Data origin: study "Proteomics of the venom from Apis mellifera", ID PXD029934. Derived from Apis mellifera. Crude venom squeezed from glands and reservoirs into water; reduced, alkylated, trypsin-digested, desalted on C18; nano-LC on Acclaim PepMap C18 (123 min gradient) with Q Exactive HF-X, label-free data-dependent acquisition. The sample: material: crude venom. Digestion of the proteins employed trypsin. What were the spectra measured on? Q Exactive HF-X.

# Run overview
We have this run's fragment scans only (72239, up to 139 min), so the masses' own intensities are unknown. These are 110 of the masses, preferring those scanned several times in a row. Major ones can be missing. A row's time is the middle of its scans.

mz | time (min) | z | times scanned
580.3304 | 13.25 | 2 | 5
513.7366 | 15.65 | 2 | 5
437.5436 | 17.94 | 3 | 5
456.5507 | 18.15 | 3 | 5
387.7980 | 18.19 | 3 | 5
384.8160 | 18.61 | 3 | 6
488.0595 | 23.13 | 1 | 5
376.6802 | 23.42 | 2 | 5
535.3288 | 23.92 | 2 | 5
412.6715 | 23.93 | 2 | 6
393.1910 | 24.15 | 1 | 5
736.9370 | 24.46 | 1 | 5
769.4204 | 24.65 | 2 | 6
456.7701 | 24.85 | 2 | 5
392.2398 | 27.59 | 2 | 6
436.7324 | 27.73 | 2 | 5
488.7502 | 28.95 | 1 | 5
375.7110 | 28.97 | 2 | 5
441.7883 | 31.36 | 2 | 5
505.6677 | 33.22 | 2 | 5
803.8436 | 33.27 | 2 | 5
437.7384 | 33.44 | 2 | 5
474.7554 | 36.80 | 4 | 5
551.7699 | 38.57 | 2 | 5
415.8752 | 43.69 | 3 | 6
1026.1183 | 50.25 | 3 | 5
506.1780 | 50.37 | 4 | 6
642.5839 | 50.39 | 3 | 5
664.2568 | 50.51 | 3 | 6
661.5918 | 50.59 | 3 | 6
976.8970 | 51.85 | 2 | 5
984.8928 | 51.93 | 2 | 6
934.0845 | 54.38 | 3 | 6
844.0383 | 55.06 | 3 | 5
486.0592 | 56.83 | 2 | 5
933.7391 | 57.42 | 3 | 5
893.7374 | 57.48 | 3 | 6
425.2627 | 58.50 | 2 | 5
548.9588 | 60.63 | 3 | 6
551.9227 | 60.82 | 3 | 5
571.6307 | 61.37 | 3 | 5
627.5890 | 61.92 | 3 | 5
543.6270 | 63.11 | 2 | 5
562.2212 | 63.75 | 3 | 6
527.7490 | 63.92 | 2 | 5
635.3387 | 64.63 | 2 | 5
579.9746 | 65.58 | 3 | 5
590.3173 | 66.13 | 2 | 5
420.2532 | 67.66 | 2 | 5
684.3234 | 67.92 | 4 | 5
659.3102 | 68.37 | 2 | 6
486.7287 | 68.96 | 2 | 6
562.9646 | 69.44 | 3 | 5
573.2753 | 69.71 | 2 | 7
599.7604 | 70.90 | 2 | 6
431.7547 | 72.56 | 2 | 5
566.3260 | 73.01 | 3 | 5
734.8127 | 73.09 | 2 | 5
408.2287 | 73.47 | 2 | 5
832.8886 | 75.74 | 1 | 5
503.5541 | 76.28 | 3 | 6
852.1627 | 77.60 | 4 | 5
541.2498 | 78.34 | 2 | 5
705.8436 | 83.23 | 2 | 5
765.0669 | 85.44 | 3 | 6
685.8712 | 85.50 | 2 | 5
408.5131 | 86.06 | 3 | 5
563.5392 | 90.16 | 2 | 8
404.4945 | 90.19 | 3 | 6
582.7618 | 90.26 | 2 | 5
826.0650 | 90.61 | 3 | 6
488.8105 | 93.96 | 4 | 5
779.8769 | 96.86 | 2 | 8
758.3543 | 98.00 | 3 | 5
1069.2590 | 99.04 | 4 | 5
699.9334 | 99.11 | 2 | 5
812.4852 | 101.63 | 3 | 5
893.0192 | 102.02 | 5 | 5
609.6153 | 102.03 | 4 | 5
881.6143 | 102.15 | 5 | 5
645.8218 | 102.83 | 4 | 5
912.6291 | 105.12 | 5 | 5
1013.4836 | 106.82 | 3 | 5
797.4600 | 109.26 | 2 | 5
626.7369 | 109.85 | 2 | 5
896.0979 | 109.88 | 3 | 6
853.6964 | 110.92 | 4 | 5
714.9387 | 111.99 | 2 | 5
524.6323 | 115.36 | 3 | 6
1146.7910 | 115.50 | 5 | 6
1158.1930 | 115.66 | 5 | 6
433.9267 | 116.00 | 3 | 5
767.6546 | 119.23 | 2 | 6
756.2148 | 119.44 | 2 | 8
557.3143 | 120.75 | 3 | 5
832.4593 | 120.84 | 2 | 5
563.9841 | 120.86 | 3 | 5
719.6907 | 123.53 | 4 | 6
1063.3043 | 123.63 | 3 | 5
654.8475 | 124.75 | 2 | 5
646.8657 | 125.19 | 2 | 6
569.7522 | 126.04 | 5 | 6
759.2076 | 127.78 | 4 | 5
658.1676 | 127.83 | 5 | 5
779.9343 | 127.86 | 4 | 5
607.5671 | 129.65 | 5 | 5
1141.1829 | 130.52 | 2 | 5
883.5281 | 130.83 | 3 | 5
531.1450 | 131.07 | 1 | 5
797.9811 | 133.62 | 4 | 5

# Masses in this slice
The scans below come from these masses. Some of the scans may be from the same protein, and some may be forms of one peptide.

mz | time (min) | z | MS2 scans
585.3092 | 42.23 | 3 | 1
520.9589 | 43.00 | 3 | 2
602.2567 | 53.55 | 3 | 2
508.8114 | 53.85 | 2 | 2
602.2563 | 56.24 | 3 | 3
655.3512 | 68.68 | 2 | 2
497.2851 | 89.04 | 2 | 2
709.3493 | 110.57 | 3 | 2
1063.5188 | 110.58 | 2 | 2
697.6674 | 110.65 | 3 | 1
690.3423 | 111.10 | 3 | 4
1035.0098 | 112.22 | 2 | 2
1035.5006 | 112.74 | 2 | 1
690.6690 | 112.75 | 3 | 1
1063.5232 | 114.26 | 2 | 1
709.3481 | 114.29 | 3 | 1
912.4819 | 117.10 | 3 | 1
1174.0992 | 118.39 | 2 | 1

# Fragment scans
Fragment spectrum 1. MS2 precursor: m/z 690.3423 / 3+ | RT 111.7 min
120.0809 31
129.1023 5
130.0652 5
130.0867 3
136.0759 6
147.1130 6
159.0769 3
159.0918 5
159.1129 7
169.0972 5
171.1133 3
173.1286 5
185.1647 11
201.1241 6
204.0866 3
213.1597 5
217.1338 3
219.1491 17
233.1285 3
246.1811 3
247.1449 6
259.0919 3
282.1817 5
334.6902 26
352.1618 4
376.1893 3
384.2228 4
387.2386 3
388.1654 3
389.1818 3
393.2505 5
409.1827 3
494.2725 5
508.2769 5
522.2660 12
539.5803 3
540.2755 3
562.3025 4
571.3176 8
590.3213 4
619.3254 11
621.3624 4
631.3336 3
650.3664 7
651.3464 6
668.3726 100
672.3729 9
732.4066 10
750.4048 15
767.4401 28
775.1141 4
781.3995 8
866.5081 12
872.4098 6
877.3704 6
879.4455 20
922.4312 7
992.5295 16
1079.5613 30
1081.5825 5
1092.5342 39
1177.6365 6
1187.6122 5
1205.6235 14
Identified fragments: y1 147.1130 | y2 246.1811 | y3 393.2505 | y4 508.2769 | y5 621.3624 | y6 750.4048 | y7 879.4455 | y8 992.5295 | y9 1079.5613 | b2 247.1449 | b8 877.3704 | y1-H2O 129.1023 | y1-NH3 130.0867 | a2 219.1491 | int. LDF 376.1893 | F immonium 120.0809
Proposed peptide: FVDESANNLSIEELDFVK
Match confidence: 99%
Protein: Venom acid phosphatase Acph-1 (Q5BLY5)

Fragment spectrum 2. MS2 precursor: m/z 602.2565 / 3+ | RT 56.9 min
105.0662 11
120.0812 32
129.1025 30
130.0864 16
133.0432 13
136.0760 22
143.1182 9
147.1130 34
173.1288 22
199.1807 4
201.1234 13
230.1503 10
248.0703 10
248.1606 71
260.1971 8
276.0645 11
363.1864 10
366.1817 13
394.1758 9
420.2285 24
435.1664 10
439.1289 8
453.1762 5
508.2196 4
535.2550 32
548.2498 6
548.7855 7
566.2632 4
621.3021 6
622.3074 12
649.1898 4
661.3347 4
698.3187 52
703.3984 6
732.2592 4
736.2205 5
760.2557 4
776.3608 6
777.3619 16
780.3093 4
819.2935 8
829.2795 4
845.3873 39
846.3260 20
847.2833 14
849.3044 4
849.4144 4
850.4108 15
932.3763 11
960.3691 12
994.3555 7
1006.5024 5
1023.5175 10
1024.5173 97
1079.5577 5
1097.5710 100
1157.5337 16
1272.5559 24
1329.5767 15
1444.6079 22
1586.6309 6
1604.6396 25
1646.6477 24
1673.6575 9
Identified fragments: y1 147.1130 | y2 260.1971 | y3 420.2285 | y4 535.2550 | y5 698.3187 | y10 1329.5767 | y11 1444.6079 | y12 1604.6396 | b2 201.1234 | b8 994.3555 | y1-H2O 129.1025 | y1-NH3 130.0864 | y12-H2O 1586.6309 | y13-H2O 1673.6575 | a2 173.1288 | int. YDC[Carbamidomethyl] 439.1289 | C(cam) immonium 133.0432 | Y immonium 136.0760
Proposed peptide: LSC[Carbamidomethyl]DC[Carbamidomethyl]DDKLYDC[Carbamidomethyl]LK
Match confidence: 75%
Could also be: none of these (25%)

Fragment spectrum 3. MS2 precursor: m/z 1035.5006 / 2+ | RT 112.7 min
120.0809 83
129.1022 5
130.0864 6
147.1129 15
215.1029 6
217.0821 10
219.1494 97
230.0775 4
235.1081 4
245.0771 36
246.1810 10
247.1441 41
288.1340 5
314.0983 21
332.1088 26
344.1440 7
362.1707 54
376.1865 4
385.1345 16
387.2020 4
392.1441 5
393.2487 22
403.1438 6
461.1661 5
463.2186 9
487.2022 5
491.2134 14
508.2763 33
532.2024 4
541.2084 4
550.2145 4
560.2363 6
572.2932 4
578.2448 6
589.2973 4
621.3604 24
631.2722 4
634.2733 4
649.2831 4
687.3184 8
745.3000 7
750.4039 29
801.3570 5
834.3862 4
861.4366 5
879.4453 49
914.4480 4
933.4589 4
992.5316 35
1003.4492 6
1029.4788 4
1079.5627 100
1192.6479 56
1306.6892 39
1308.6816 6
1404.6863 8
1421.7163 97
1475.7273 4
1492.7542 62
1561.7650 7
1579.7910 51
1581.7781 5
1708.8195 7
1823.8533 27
Against scan 1, this peptide measures about 0.98 Da heavier. Recurring here: that scan's y2, y3, y4, y5, y6, y7, y8 and y9.
Identified fragments: y1 147.1129 | y2 246.1810 | y3 393.2487 | y4 508.2763 | y5 621.3604 | y6 750.4039 | y7 879.4453 | y8 992.5316 | y9 1079.5627 | y10 1192.6479 | y11 1306.6892 | y12 1421.7163 | y13 1492.7542 | y14 1579.7910 | y15 1708.8195 | y16 1823.8533 | b2 247.1441 | b3 362.1707 | b4 491.2134 | b5 578.2448 | b6 649.2831 | y1-H2O 129.1022 | y1-NH3 130.0864 | y7-H2O 861.4366 | y12-NH3 1404.6863 | y13-NH3 1475.7273 | y14-H2O 1561.7650 | b5-H2O 560.2363 | b6-H2O 631.2722 | a2 219.1494 | a4 463.2186 | int. VD 215.1029 | int. ES 217.0821 | int. N[Deamidated]N 230.0775 | int. DE 245.0771 | int. DES-H2O 314.0983 | int. DES 332.1088 | int. VDE 344.1440 | int. LDF 376.1865 | int. DESA 403.1438 | int. EELD 487.2022 | F immonium 120.0809
Proposed peptide: FVDESAN[Deamidated]NLSIEELDFVK
Match confidence: 95%
Protein: Venom acid phosphatase Acph-1 (Q5BLY5)

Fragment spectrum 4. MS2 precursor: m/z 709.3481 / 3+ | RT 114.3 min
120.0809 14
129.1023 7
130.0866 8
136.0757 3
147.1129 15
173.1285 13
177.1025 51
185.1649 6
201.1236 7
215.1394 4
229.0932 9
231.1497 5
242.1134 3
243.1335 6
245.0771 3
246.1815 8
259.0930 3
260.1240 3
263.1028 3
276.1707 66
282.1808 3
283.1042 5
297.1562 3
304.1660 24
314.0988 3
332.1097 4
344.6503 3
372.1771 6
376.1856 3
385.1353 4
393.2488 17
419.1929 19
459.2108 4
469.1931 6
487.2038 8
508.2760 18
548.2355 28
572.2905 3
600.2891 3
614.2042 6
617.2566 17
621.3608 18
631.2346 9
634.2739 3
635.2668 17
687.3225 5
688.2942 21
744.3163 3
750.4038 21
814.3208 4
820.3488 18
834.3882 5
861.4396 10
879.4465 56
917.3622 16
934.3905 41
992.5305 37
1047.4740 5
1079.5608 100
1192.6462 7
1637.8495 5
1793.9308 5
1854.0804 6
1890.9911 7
Against scan 1, this peptide measures about 57.02 Da heavier. The peaks in common include that scan's y2, y3, y4, y5, y6, y7, y8 and y9. Moved by the same mass: that scan's b2 to 304.1660, b8 to 934.3905.
Identified fragments: y1 147.1129 | y2 246.1815 | y3 393.2488 | y4 508.2760 | y5 621.3608 | y6 750.4038 | y7 879.4465 | y8 992.5305 | y9 1079.5608 | y10 1192.6462 | b2 304.1660 | b3 419.1929 | b4 548.2355 | b5 635.2668 | b7 820.3488 | b8 934.3905 | b9 1047.4740 | y1-H2O 129.1023 | y1-NH3 130.0866 | y7-H2O 861.4396 | b5-H2O 617.2566 | b6-H2O 688.2942 | b8-NH3 917.3622 | a1 177.1025 | a2 276.1707 | int. LS-CO 173.1285 | int. LS 201.1236 | int. IE-CO 215.1394 | int. NN 229.0932 | int. IE 243.1335 | int. DE 245.0771 | int. EE 259.0930 | int. DF 263.1028 | int. DES-H2O 314.0988 | int. DES 332.1097 | int. IEE 372.1771 | int. LDF 376.1856 | int. SIEE 459.2108 | int. EELD 487.2038 | F immonium 120.0809
Proposed peptide: [Carbamidomethyl]-FVDESANNLSIEELDFVK
Match confidence: 70%
Could also be: none of these (30%)
Protein: Venom acid phosphatase Acph-1 (Q5BLY5), if the peptide is right

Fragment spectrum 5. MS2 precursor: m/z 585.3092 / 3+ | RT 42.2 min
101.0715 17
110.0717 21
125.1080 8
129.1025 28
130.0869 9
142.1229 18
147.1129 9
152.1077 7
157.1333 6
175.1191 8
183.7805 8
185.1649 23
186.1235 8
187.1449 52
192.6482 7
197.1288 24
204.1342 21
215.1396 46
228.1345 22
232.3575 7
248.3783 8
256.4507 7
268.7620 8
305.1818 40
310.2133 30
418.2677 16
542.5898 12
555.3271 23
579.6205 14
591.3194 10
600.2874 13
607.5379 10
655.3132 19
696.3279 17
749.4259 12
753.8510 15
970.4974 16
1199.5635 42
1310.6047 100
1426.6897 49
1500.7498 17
Identified fragments: y1 147.1129 | y2 204.1342 | y3 305.1818 | y4 418.2677 | y5 555.3271 | y9 970.4974 | y11 1199.5635 | y11^2 600.2874 | y13 1426.6897 | b2 215.1396 | y1-H2O 129.1025 | y1-NH3 130.0869 | y2-H2O 186.1235 | y12-NH3 1310.6047 | y12-H2O^2 655.3132 | b2-H2O 197.1288 | b3-H2O 310.2133 | a2 187.1449 | int. VQ 228.1345 | Q immonium 101.0715 | H immonium 110.0717
Proposed peptide: LTIVQNDDNSVHITGK
Match confidence: 99%
Protein: Superoxide dismutase [Cu-Zn] (A0A1B1JID1)

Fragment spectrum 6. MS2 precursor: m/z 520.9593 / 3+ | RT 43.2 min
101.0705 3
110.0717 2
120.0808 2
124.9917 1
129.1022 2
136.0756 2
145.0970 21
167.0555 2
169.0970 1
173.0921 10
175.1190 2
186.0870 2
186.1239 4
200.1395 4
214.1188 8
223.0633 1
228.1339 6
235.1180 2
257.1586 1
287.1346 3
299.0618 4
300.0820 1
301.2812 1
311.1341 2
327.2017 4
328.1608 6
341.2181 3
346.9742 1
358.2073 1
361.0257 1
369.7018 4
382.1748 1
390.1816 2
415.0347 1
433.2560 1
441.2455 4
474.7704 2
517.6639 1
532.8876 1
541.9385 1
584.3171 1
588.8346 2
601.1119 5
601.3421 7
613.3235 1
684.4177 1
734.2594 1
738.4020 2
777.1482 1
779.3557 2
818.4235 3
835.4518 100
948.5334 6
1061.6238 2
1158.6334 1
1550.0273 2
Identified fragments: y1 175.1190 | y5 601.3421 | y6 738.4020 | y6^2 369.7018 | y7 835.4518 | y8 948.5334 | y8^2 474.7704 | y9 1061.6238 | b2 173.0921 | b3 287.1346 | b6 613.3235 | y5-NH3 584.3171 | y7-NH3 818.4235 | y10-NH3 1158.6334 | a2 145.0970 | int. AN 186.0870 | int. NV-CO 186.1239 | int. NL-CO 200.1395 | int. NV 214.1188 | int. NL 228.1339 | int. PH 235.1180 | int. VNL 327.2017 | int. NVN 328.1608 | int. NLI 341.2181 | int. NVNL 441.2455 | Q immonium 101.0705 | H immonium 110.0717
Proposed peptide: TANVNLIPHNAQIR
Match confidence: 99%
Protein: Superoxide dismutase [Cu-Zn] (A0A1B1JID1)

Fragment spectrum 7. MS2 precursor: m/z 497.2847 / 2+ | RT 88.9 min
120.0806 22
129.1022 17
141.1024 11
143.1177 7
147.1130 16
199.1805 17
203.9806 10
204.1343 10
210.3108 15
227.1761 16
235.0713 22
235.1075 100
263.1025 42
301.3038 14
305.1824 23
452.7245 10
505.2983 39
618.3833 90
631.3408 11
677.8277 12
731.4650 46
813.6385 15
Identified fragments: y1 147.1130 | y2 204.1343 | y3 305.1824 | y5 505.2983 | y6 618.3833 | y7 731.4650 | b2 263.1025 | y1-H2O 129.1022 | a2 235.1075 | int. II-CO 199.1805 | int. II 227.1761 | F immonium 120.0806
Proposed peptide: DFIISLTGK
Match confidence: 98%
Protein: Superoxide dismutase [Cu-Zn] (A0A1B1JID1)

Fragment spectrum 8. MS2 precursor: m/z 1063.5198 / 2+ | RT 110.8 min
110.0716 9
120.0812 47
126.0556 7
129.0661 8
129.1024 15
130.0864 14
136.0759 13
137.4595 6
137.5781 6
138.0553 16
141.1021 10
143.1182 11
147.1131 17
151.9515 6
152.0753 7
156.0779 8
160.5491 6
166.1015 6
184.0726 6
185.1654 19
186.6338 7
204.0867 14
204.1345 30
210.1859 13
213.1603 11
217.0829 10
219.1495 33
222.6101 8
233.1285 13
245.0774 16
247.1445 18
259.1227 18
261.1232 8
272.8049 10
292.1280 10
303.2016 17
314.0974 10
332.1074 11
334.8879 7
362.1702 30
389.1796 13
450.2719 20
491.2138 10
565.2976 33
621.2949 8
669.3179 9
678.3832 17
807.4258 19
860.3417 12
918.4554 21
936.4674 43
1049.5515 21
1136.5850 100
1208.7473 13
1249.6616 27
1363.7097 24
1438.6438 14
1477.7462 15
Identified fragments: no assignments
Proposed peptide: unidentified

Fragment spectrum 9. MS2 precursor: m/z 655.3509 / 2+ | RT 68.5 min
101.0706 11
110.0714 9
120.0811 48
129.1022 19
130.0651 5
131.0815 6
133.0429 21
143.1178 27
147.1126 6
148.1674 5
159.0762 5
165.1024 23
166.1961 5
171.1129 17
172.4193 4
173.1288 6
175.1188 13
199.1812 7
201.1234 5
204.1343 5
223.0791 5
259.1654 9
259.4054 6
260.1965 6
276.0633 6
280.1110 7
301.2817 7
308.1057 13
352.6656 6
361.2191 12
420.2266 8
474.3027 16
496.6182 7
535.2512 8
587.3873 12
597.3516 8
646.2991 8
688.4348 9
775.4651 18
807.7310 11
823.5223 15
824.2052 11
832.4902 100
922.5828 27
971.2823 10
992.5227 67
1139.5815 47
Identified fragments: y1 175.1188 | y3 361.2191 | y4 474.3027 | y5 587.3873 | y6 688.4348 | y7 775.4651 | y8 832.4902 | y9 992.5227 | y10 1139.5815 | b2 171.1129 | a2 143.1178 | int. IS-CO 173.1288 | int. IS 201.1234 | int. FC[Carbamidomethyl]-CO 280.1110 | int. FC[Carbamidomethyl] 308.1057 | F immonium 120.0811 | C(cam) immonium 133.0429
Proposed peptide: AVFC[Carbamidomethyl]GSTIISVR
Match confidence: 99%
Protein: Venom serine protease 34 (LOC409143, A0A8U1GQ41)

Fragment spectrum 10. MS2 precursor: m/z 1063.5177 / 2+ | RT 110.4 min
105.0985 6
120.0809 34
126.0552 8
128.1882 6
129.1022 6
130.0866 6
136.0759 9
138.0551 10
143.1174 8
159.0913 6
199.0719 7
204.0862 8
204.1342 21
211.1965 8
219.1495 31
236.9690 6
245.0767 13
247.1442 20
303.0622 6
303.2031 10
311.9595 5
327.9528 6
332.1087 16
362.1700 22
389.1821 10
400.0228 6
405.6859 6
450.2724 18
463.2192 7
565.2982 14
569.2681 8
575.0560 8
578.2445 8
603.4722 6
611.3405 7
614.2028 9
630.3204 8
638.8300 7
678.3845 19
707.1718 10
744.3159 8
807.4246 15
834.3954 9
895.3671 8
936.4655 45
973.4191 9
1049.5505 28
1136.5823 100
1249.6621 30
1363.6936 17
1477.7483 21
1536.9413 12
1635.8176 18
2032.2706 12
Identified fragments: no assignments
Proposed peptide: unknown

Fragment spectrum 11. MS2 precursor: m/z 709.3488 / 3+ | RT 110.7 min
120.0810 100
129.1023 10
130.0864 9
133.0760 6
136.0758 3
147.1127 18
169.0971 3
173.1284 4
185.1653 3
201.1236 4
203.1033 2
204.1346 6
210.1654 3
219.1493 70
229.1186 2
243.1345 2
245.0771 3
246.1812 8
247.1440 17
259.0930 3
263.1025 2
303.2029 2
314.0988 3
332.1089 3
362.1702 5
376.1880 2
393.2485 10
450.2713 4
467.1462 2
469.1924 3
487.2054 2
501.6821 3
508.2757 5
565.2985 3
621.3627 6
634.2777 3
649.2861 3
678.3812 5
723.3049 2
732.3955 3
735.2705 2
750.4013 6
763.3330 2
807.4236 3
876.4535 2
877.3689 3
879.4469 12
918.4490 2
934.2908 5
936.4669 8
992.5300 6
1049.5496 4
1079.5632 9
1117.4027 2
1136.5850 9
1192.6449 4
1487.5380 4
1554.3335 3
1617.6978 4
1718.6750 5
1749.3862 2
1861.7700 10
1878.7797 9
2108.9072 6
Relative to scan 1, this peptide measures about 57.02 Da heavier. The peaks in common include that scan's b2, b8, y1, y2, y3, y4, y5 and y6. Moved by the same mass: scan 1's y7 to 936.4669, y8 to 1049.5496, y9 to 1136.5850.
Identified fragments: y1 147.1127 | y2 246.1812 | y3 393.2485 | y4 508.2757 | y5 621.3627 | y6 750.4013 | y7 936.4669 | y8 1049.5496 | y9 1136.5850 | b2 247.1440 | b3 362.1702 | b6 649.2861 | b7 763.3330 | b8 877.3689 | y1-H2O 129.1023 | y1-NH3 130.0864 | y6-H2O 732.3955 | y7-H2O 918.4490 | a2 219.1493 | int. LS-CO 173.1284 | int. LS 201.1236 | int. LD 229.1186 | int. EL 243.1345 | int. DE 245.0771 | int. DF 263.1025 | int. DES-H2O 314.0988 | int. DES 332.1089 | int. LDF 376.1880 | F immonium 120.0810
Proposed peptide: FVDESANNLSIE[Carbamidomethyl]ELDFVK
Match confidence: 65%
Could also be: none of these (35%)
Protein: Venom acid phosphatase Acph-1 (Q5BLY5), if the peptide is right

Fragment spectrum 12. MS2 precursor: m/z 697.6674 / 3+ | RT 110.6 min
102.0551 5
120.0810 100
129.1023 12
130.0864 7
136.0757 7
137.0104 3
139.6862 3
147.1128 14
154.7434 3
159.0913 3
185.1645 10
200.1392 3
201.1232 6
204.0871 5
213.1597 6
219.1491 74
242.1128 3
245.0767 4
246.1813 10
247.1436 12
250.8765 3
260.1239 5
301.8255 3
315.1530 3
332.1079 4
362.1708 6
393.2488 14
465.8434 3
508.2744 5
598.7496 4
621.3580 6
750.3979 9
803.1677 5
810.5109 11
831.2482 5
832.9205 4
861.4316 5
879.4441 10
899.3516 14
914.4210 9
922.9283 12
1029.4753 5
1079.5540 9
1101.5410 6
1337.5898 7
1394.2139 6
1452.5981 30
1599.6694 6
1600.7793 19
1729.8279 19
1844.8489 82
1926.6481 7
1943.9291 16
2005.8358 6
Against scan 1, the neutral mass is about 21.98 Da heavier. The peaks in common include scan 1's y1, y2, y3, y4, y5, y6, y7 and y9. Shifted by that mass: that scan's b8 to 899.3516.
Identified fragments: y1 147.1128 | y2 246.1813 | y3 393.2488 | y4 508.2744 | y5 621.3580 | y6 750.3979 | y7 879.4441 | y9 1079.5540 | y15 1729.8279 | y16 1844.8489 | y16^2 922.9283 | y17 1943.9291 | b2 247.1436 | b3 362.1708 | b8 899.3516 | y1-H2O 129.1023 | y1-NH3 130.0864 | y7-H2O 861.4316 | y16-NH3^2 914.4210 | a2 219.1491 | int. LS 201.1232 | E immonium 102.0551 | F immonium 120.0810
Proposed peptide: FVDESANNLSIEELDFVK, carrying a sodium ion in place of a proton (+21.982 Da) at an undetermined site
Match confidence: 90%
Protein: Venom acid phosphatase Acph-1 (Q5BLY5)

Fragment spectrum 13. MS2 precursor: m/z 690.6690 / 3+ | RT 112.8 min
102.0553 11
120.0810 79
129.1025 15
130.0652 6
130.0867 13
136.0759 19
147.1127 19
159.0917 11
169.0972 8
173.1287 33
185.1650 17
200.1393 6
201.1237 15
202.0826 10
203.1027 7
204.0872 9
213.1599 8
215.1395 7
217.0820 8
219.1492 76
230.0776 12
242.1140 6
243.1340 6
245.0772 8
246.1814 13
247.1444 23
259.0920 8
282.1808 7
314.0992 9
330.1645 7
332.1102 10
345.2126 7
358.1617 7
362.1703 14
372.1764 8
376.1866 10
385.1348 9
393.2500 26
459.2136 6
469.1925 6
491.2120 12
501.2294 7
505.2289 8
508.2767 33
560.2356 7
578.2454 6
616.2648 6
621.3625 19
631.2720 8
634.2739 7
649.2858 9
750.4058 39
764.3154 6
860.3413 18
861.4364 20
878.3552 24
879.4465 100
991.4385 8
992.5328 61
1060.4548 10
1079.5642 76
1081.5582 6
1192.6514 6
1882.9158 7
Same neutral mass as scan 3, at another charge and at about the same time. Shared peaks include scan 3's y3, y4, y5, y6, y7, y8, y9 and y10.
Identified fragments: y1 147.1127 | y2 246.1814 | y3 393.2500 | y4 508.2767 | y5 621.3625 | y6 750.4058 | y7 879.4465 | y8 992.5328 | y9 1079.5642 | y10 1192.6514 | b2 247.1444 | b3 362.1703 | b4 491.2120 | b5 578.2454 | b6 649.2858 | b7 764.3154 | b8 878.3552 | b9 991.4385 | y1-H2O 129.1025 | y1-NH3 130.0867 | y7-H2O 861.4364 | b5-H2O 560.2356 | b6-H2O 631.2720 | b8-H2O 860.3413 | b10-H2O 1060.4548 | a2 219.1492 | int. LS-CO 173.1287 | int. LS 201.1237 | int. N[Deamidated]N-CO 202.0826 | int. IE-CO 215.1395 | int. ES 217.0820 | int. N[Deamidated]N 230.0776 | int. IE 243.1340 | int. DE 245.0772 | int. EE 259.0920 | int. DES-H2O 314.0992 | int. SIE 330.1645 | int. DES 332.1102 | int. ELD 358.1617 | int. IEE 372.1764 | int. LDF 376.1866 | int. ELDF 505.2289 | E immonium 102.0553 | F immonium 120.0810
Proposed peptide: FVDESAN[Deamidated]NLSIEELDFVK
Match confidence: 80%
Could also be: FVDESANN[Deamidated]LSIEELDFVK (15%)
Protein: Venom acid phosphatase Acph-1 (Q5BLY5)

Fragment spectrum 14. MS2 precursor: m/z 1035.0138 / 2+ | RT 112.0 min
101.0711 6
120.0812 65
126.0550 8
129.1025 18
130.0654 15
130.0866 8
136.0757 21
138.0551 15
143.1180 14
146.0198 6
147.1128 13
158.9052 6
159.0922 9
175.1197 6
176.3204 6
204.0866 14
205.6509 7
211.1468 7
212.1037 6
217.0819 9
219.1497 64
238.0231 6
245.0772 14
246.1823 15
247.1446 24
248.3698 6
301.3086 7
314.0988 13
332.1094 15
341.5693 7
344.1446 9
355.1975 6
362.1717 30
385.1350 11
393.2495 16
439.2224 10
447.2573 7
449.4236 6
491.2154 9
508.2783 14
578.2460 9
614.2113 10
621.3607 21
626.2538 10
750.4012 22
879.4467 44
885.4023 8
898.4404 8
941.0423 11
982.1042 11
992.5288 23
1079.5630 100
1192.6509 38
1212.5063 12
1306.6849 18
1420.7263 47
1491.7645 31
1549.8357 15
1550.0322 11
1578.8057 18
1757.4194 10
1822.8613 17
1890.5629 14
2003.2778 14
Same neutral mass as scan 1, at another charge and at about the same time. The peaks in common include scan 1's y2, y3, y4, y5, y6, y7, y8 and y9.
Identified fragments: y1 147.1128 | y2 246.1823 | y3 393.2495 | y4 508.2783 | y5 621.3607 | y6 750.4012 | y7 879.4467 | y8 992.5288 | y9 1079.5630 | y10 1192.6509 | y11 1306.6849 | y12 1420.7263 | y13 1491.7645 | y14 1578.8057 | y16 1822.8613 | b2 247.1446 | b3 362.1717 | b4 491.2154 | b5 578.2460 | y1-H2O 129.1025 | y1-NH3 130.0866 | a2 219.1497 | int. ES 217.0819 | int. DE 245.0772 | int. DES-H2O 314.0988 | int. DES 332.1094 | int. VDE 344.1446 | F immonium 120.0812
Proposed peptide: FVDESANNLSIEELDFVK
Match confidence: 99%
Protein: Venom acid phosphatase Acph-1 (Q5BLY5)

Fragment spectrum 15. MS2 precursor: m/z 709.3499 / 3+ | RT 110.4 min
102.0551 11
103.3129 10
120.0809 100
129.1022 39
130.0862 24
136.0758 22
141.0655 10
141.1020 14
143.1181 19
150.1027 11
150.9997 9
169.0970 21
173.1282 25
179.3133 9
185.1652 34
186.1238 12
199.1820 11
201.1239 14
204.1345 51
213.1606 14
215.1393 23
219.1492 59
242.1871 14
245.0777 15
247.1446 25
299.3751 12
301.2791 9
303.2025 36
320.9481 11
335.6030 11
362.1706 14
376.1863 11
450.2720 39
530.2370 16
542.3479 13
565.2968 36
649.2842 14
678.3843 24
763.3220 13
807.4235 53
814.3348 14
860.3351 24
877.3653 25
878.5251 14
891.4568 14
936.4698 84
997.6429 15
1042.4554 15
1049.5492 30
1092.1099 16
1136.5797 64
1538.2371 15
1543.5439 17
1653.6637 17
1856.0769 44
Identified fragments: no assignments
Proposed peptide: unknown

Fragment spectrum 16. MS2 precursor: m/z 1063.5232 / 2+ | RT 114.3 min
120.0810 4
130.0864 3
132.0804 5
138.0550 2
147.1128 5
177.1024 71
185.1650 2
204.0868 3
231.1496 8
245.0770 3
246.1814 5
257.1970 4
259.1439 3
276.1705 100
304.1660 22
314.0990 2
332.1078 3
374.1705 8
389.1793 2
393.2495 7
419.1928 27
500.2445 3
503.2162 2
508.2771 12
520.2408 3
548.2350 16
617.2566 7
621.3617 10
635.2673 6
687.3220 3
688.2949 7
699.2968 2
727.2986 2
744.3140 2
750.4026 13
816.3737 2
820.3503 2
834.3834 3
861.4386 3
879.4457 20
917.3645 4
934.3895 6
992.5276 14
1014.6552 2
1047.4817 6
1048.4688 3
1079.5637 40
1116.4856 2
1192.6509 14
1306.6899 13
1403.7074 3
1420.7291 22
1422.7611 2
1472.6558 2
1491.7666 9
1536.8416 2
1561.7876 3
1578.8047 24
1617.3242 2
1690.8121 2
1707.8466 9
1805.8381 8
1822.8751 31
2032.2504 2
Identified fragments: y1 147.1128 | y2 246.1814 | y3 393.2495 | y4 508.2771 | y5 621.3617 | y6 750.4026 | y7 879.4457 | y8 992.5276 | y9 1079.5637 | y10 1192.6509 | y11 1306.6899 | y12 1420.7291 | y13 1491.7666 | y14 1578.8047 | y15 1707.8466 | y16 1822.8751 | b2 304.1660 | b3 419.1928 | b4 548.2350 | b5 635.2673 | b7 820.3503 | b8 934.3895 | b9 1047.4817 | y1-NH3 130.0864 | y7-H2O 861.4386 | y12-NH3 1403.7074 | y14-NH3 1561.7876 | y15-NH3 1690.8121 | y16-NH3 1805.8381 | b5-H2O 617.2566 | b6-H2O 688.2949 | b8-NH3 917.3645 | a1 177.1024 | a2 276.1705 | a4 520.2408 | int. DE 245.0770 | int. DES-H2O 314.0990 | int. DES 332.1078 | F immonium 120.0810
Proposed peptide: [Carbamidomethyl]-FVDESANNLSIEELDFVK
Match confidence: 45%
Could also be: none of these (55%)
Protein: Venom acid phosphatase Acph-1 (Q5BLY5), if the peptide is right

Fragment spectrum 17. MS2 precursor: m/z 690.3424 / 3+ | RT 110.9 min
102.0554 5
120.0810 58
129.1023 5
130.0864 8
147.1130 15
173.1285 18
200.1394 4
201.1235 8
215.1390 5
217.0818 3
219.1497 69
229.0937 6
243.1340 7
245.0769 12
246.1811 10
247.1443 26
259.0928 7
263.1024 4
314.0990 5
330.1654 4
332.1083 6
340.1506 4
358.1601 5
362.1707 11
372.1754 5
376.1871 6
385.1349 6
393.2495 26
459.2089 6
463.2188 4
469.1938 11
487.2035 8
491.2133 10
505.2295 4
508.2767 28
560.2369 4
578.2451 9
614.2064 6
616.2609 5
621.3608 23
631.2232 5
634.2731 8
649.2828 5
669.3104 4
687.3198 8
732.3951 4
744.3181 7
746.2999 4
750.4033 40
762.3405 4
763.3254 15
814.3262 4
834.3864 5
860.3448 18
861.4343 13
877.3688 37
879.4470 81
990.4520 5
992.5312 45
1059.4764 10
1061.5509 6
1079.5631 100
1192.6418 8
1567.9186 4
Same precursor as scan 1. Recurring here: scan 1's y2, y3, y4, y5, y6, y7, y8 and y9.
Identified fragments: y1 147.1130 | y2 246.1811 | y3 393.2495 | y4 508.2767 | y5 621.3608 | y6 750.4033 | y7 879.4470 | y8 992.5312 | y9 1079.5631 | y10 1192.6418 | b2 247.1443 | b3 362.1707 | b4 491.2133 | b5 578.2451 | b6 649.2828 | b7 763.3254 | b8 877.3688 | b9 990.4520 | y1-H2O 129.1023 | y1-NH3 130.0864 | y6-H2O 732.3951 | y7-H2O 861.4343 | y9-H2O 1061.5509 | b5-H2O 560.2369 | b7-NH3 746.2999 | b8-NH3 860.3448 | b10-H2O 1059.4764 | a2 219.1497 | a4 463.2188 | int. LS-CO 173.1285 | int. LS 201.1235 | int. IE-CO 215.1390 | int. ES 217.0818 | int. NN 229.0937 | int. IE 243.1340 | int. DE 245.0769 | int. EE 259.0928 | int. DF 263.1024 | int. DES-H2O 314.0990 | int. SIE 330.1654 | int. DES 332.1083 | int. ELD-H2O 340.1506 | int. ELD 358.1601 | int. IEE 372.1754 | int. LDF 376.1871 | int. SIEE 459.2089 | int. EELD 487.2035 | int. ELDF 505.2295 | E immonium 102.0554 | F immonium 120.0810
Proposed peptide: FVDESANNLSIEELDFVK
Match confidence: 99%
Protein: Venom acid phosphatase Acph-1 (Q5BLY5)

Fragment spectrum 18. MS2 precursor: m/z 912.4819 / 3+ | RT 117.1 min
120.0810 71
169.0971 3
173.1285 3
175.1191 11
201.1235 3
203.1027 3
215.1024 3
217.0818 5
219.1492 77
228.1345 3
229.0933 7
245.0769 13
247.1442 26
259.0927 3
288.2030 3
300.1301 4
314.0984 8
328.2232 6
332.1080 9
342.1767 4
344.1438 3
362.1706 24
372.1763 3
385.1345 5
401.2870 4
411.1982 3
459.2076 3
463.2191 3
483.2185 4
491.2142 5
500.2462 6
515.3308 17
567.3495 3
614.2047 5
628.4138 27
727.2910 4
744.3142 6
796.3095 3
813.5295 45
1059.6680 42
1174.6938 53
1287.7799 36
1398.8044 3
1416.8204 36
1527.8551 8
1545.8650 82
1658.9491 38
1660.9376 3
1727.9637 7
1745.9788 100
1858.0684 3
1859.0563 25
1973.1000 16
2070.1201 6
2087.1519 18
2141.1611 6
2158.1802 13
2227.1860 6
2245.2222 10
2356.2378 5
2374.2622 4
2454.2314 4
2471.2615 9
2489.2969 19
Against scan 14, this peptide measures about 666.41 Da heavier. Recurring here: that scan's b2, b3 and b4. Moved by the same mass: scan 14's y1 to 813.5295 (y6 here), y3 to 1059.6680 (y8 here), y4 to 1174.6938 (y9 here), y5 to 1287.7799 (y10 here), y6 to 1416.8204 (y11 here).
Identified fragments: y1 175.1191 | y2 288.2030 | y3 401.2870 | y4 515.3308 | y5 628.4138 | y6 813.5295 | y8 1059.6680 | y9 1174.6938 | y10 1287.7799 | y11 1416.8204 | y12 1545.8650 | y13 1658.9491 | y14 1745.9788 | y15 1859.0563 | y16 1973.1000 | y17 2087.1519 | y18 2158.1802 | y19 2245.2222 | y20 2374.2622 | y21 2489.2969 | b2 247.1442 | b3 362.1706 | b4 491.2142 | y11-H2O 1398.8044 | y12-H2O 1527.8551 | y14-H2O 1727.9637 | y17-NH3 2070.1201 | y18-NH3 2141.1611 | y20-H2O 2356.2378 | y21-H2O 2471.2615 | a2 219.1492 | a4 463.2191 | int. LS-CO 173.1285 | int. LS 201.1235 | int. VD 215.1024 | int. ES 217.0818 | int. NL 228.1345 | int. NN 229.0933 | int. DE 245.0769 | int. EE 259.0927 | int. ANN 300.1301 | int. DES-H2O 314.0984 | int. DES 332.1080 | int. NNL 342.1767 | int. VDE 344.1438 | int. IEE 372.1763 | int. SIEE 459.2076 | F immonium 120.0810
Proposed peptide: FVDESANNLSIEELDFVK[Carbamidomethyl]LNLIR
Match confidence: 90%
Protein: Venom acid phosphatase Acph-1 (Q5BLY5)

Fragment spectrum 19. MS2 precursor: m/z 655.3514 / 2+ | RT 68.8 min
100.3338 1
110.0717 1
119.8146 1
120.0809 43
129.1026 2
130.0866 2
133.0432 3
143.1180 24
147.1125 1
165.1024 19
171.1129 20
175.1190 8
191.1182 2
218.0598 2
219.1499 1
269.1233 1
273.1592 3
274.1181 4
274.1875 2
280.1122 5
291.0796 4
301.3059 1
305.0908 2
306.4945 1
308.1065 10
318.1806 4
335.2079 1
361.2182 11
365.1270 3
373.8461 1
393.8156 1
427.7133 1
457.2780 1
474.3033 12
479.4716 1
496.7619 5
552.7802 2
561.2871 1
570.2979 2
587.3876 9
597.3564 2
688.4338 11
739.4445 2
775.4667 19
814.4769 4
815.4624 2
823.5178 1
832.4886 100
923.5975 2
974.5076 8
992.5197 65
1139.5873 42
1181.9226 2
Same precursor as scan 9 and at about the same time. Shared peaks include that scan's y3, y4, y5, y6, y7, y8, y9 and y10.
Identified fragments: y1 175.1190 | y2 274.1875 | y3 361.2182 | y4 474.3033 | y5 587.3876 | y6 688.4338 | y7 775.4667 | y8 832.4886 | y9 992.5197 | y9^2 496.7619 | y10 1139.5873 | y10^2 570.2979 | b2 171.1129 | b3 318.1806 | y4-NH3 457.2780 | y8-H2O 814.4769 | y8-NH3 815.4624 | y9-H2O 974.5076 | y10-H2O^2 561.2871 | a2 143.1180 | int. C[Carbamidomethyl]G 218.0598 | int. FC[Carbamidomethyl]-CO 280.1122 | int. C[Carbamidomethyl]GS 305.0908 | int. FC[Carbamidomethyl] 308.1065 | int. FC[Carbamidomethyl]G 365.1270 | F immonium 120.0809 | C(cam) immonium 133.0432
Proposed peptide: AVFC[Carbamidomethyl]GSTIISVR
Match confidence: 99%
Protein: Venom serine protease 34 (LOC409143, A0A8U1GQ41)

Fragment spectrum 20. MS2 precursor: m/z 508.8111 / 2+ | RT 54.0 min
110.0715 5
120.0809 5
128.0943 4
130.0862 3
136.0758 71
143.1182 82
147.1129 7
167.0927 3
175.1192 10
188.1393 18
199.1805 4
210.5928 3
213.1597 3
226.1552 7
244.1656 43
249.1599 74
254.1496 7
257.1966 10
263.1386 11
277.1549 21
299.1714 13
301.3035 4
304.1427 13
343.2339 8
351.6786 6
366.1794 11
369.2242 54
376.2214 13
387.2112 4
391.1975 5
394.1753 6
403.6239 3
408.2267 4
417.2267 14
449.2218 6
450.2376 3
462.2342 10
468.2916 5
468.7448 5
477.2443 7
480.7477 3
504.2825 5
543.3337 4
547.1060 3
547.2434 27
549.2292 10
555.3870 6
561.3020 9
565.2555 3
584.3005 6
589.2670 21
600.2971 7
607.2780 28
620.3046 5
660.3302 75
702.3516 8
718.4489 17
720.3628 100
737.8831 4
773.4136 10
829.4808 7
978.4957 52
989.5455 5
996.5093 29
Identified fragments: y1 147.1129 | y2 244.1656 | y3 343.2339 | y5 555.3870 | y6 718.4489 | b2 299.1714 | b3 462.2342 | b4 561.3020 | y1-NH3 130.0862 | y2-H2O 226.1552 | y7-NH3 829.4808 | a1 143.1182 | int. YVI 376.2214 | int. QYV 391.1975 | int. QYVI 504.2825 | Y immonium 136.0758
Proposed peptide: [Carbamidomethyl]-LQYVIVPK
Match confidence: 75%
Could also be: none of these (25%)
Protein: Trypsin-5 isoform X1 (LOC102656186, A0A7M7IL03), if the peptide is right

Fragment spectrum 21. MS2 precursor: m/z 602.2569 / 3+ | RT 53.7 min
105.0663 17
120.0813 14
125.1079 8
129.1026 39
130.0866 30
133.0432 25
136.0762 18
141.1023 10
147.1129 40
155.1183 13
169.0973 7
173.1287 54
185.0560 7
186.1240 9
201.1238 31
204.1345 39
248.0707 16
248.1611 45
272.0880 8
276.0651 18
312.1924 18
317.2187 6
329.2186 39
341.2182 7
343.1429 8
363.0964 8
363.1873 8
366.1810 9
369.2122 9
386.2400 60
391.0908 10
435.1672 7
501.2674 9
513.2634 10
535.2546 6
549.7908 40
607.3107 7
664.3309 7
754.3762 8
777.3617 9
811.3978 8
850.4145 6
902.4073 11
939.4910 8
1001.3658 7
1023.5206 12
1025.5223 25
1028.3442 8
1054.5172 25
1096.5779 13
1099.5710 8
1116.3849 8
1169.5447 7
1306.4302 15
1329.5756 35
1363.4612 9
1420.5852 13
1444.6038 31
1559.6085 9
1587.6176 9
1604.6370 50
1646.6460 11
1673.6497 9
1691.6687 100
Identified fragments: y1 147.1129 | y4 535.2546 | y6 811.3978 | y7 939.4910 | y8 1054.5172 | y9 1169.5447 | y10 1329.5756 | y11 1444.6038 | y12 1604.6370 | y13 1691.6687 | b2 201.1238 | y1-H2O 129.1026 | y1-NH3 130.0866 | y12-NH3 1587.6176 | y13-H2O 1673.6497 | b3-H2O 343.1429 | a2 173.1287 | int. SC[Carbamidomethyl] 248.0707 | int. C[Carbamidomethyl]D 276.0651 | int. SC[Carbamidomethyl]D 363.0964 | int. DC[Carbamidomethyl]D 391.0908 | C(cam) immonium 133.0432 | Y immonium 136.0762
Proposed peptide: LSC[Carbamidomethyl]DC[Carbamidomethyl]DDKLYDC[Carbamidomethyl]LK
Match confidence: 75%
Could also be: none of these (25%)

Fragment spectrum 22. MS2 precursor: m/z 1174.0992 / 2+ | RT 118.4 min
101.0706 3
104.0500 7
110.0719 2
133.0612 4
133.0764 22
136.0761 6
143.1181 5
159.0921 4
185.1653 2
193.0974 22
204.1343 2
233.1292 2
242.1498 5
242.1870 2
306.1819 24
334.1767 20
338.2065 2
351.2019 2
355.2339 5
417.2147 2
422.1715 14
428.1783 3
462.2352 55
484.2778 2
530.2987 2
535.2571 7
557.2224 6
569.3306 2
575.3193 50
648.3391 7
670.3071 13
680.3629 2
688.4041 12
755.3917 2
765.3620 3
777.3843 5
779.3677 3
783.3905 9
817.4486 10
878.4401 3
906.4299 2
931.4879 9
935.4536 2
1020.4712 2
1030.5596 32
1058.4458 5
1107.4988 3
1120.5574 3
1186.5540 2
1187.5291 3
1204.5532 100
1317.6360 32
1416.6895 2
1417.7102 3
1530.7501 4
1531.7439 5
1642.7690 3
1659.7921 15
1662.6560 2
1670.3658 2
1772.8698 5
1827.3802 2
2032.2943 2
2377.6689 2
Identified fragments: y3 422.1715 | y4 535.2571 | y5 648.3391 | y6 777.3843 | y7 906.4299 | y8 1020.4712 | y9 1107.4988 | y10 1204.5532 | y11 1317.6360 | y13 1530.7501 | y14 1659.7921 | y15 1772.8698 | b2 334.1767 | b3 462.2352 | b4 575.3193 | b5 688.4041 | b6 817.4486 | b7 931.4879 | b8 1030.5596 | y10-NH3 1187.5291 | y14-NH3 1642.7690 | a1 193.0974 | a2 306.1819 | int. LQ 242.1498 | int. LQL 355.2339 | int. PSNE 428.1783 | int. QLIE 484.2778 | int. PSNEE 557.2224 | int. PSNEEL 670.3071 | Q immonium 101.0706 | Y immonium 136.0761 | y13 isotope 1531.7439
Proposed peptide: [Carbamidomethyl]-YLQLIENVIPSNEELIC[Carbamidomethyl]DK
Match confidence: 75%
Could also be: none of these (25%)
Protein: Venom acid phosphatase Acph-1 (Q5BLY5), if the peptide is right

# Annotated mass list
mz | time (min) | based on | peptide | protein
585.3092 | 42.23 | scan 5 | LTIVQNDDNSVHITGK | Superoxide dismutase [Cu-Zn] (A0A1B1JID1)
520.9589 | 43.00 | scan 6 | TANVNLIPHNAQIR | Superoxide dismutase [Cu-Zn] (A0A1B1JID1)
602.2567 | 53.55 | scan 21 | LSC[Carbamidomethyl]DC[Carbamidomethyl]DDKLYDC[Carbamidomethyl]LK (uncertain) | -
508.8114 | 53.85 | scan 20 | [Carbamidomethyl]-LQYVIVPK (uncertain) | Trypsin-5 isoform X1 (A0A7M7IL03), if the peptide is right
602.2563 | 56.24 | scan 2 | LSC[Carbamidomethyl]DC[Carbamidomethyl]DDKLYDC[Carbamidomethyl]LK (uncertain) | -
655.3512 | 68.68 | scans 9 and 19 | AVFC[Carbamidomethyl]GSTIISVR | Venom serine protease 34 (A0A8U1GQ41)
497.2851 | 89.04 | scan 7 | DFIISLTGK | Superoxide dismutase [Cu-Zn] (A0A1B1JID1)
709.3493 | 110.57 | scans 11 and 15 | FVDESANNLSIE[Carbamidomethyl]ELDFVK (uncertain) | Venom acid phosphatase Acph-1 (Q5BLY5), if the peptide is right
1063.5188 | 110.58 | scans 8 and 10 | unassigned | -
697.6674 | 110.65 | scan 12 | FVDESANNLSIEELDFVK and a sodium ion in place of a proton (+21.982 Da), position not fixed by the fragments | Venom acid phosphatase Acph-1 (Q5BLY5)
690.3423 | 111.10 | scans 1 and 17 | FVDESANNLSIEELDFVK | Venom acid phosphatase Acph-1 (Q5BLY5)
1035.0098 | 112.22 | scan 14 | FVDESANNLSIEELDFVK | Venom acid phosphatase Acph-1 (Q5BLY5)
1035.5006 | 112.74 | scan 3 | FVDESAN[Deamidated]NLSIEELDFVK | Venom acid phosphatase Acph-1 (Q5BLY5)
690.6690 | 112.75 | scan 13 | FVDESAN[Deamidated]NLSIEELDFVK (site uncertain) | Venom acid phosphatase Acph-1 (Q5BLY5)
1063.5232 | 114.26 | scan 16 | [Carbamidomethyl]-FVDESANNLSIEELDFVK (only a guess) | Venom acid phosphatase Acph-1 (Q5BLY5), if the peptide is right
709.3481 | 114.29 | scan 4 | [Carbamidomethyl]-FVDESANNLSIEELDFVK (uncertain) | Venom acid phosphatase Acph-1 (Q5BLY5), if the peptide is right
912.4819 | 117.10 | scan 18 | FVDESANNLSIEELDFVK[Carbamidomethyl]LNLIR | Venom acid phosphatase Acph-1 (Q5BLY5)
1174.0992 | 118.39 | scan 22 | [Carbamidomethyl]-YLQLIENVIPSNEELIC[Carbamidomethyl]DK (uncertain) | Venom acid phosphatase Acph-1 (Q5BLY5), if the peptide is right

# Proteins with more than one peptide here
- Scans 1, 3, 12, 13, 14, 17 and 18: 2 peptides of Venom acid phosphatase Acph-1 (Q5BLY5). These scans cover residues 359-381 of its 388 residues. Scans 4, 11, 16 and 22 may belong here too.
- Scans 5, 6 and 7: 3 peptides of Superoxide dismutase [Cu-Zn] (A0A1B1JID1). These scans cover residues 25-38, 44-59 and 126-134 of its 177 residues.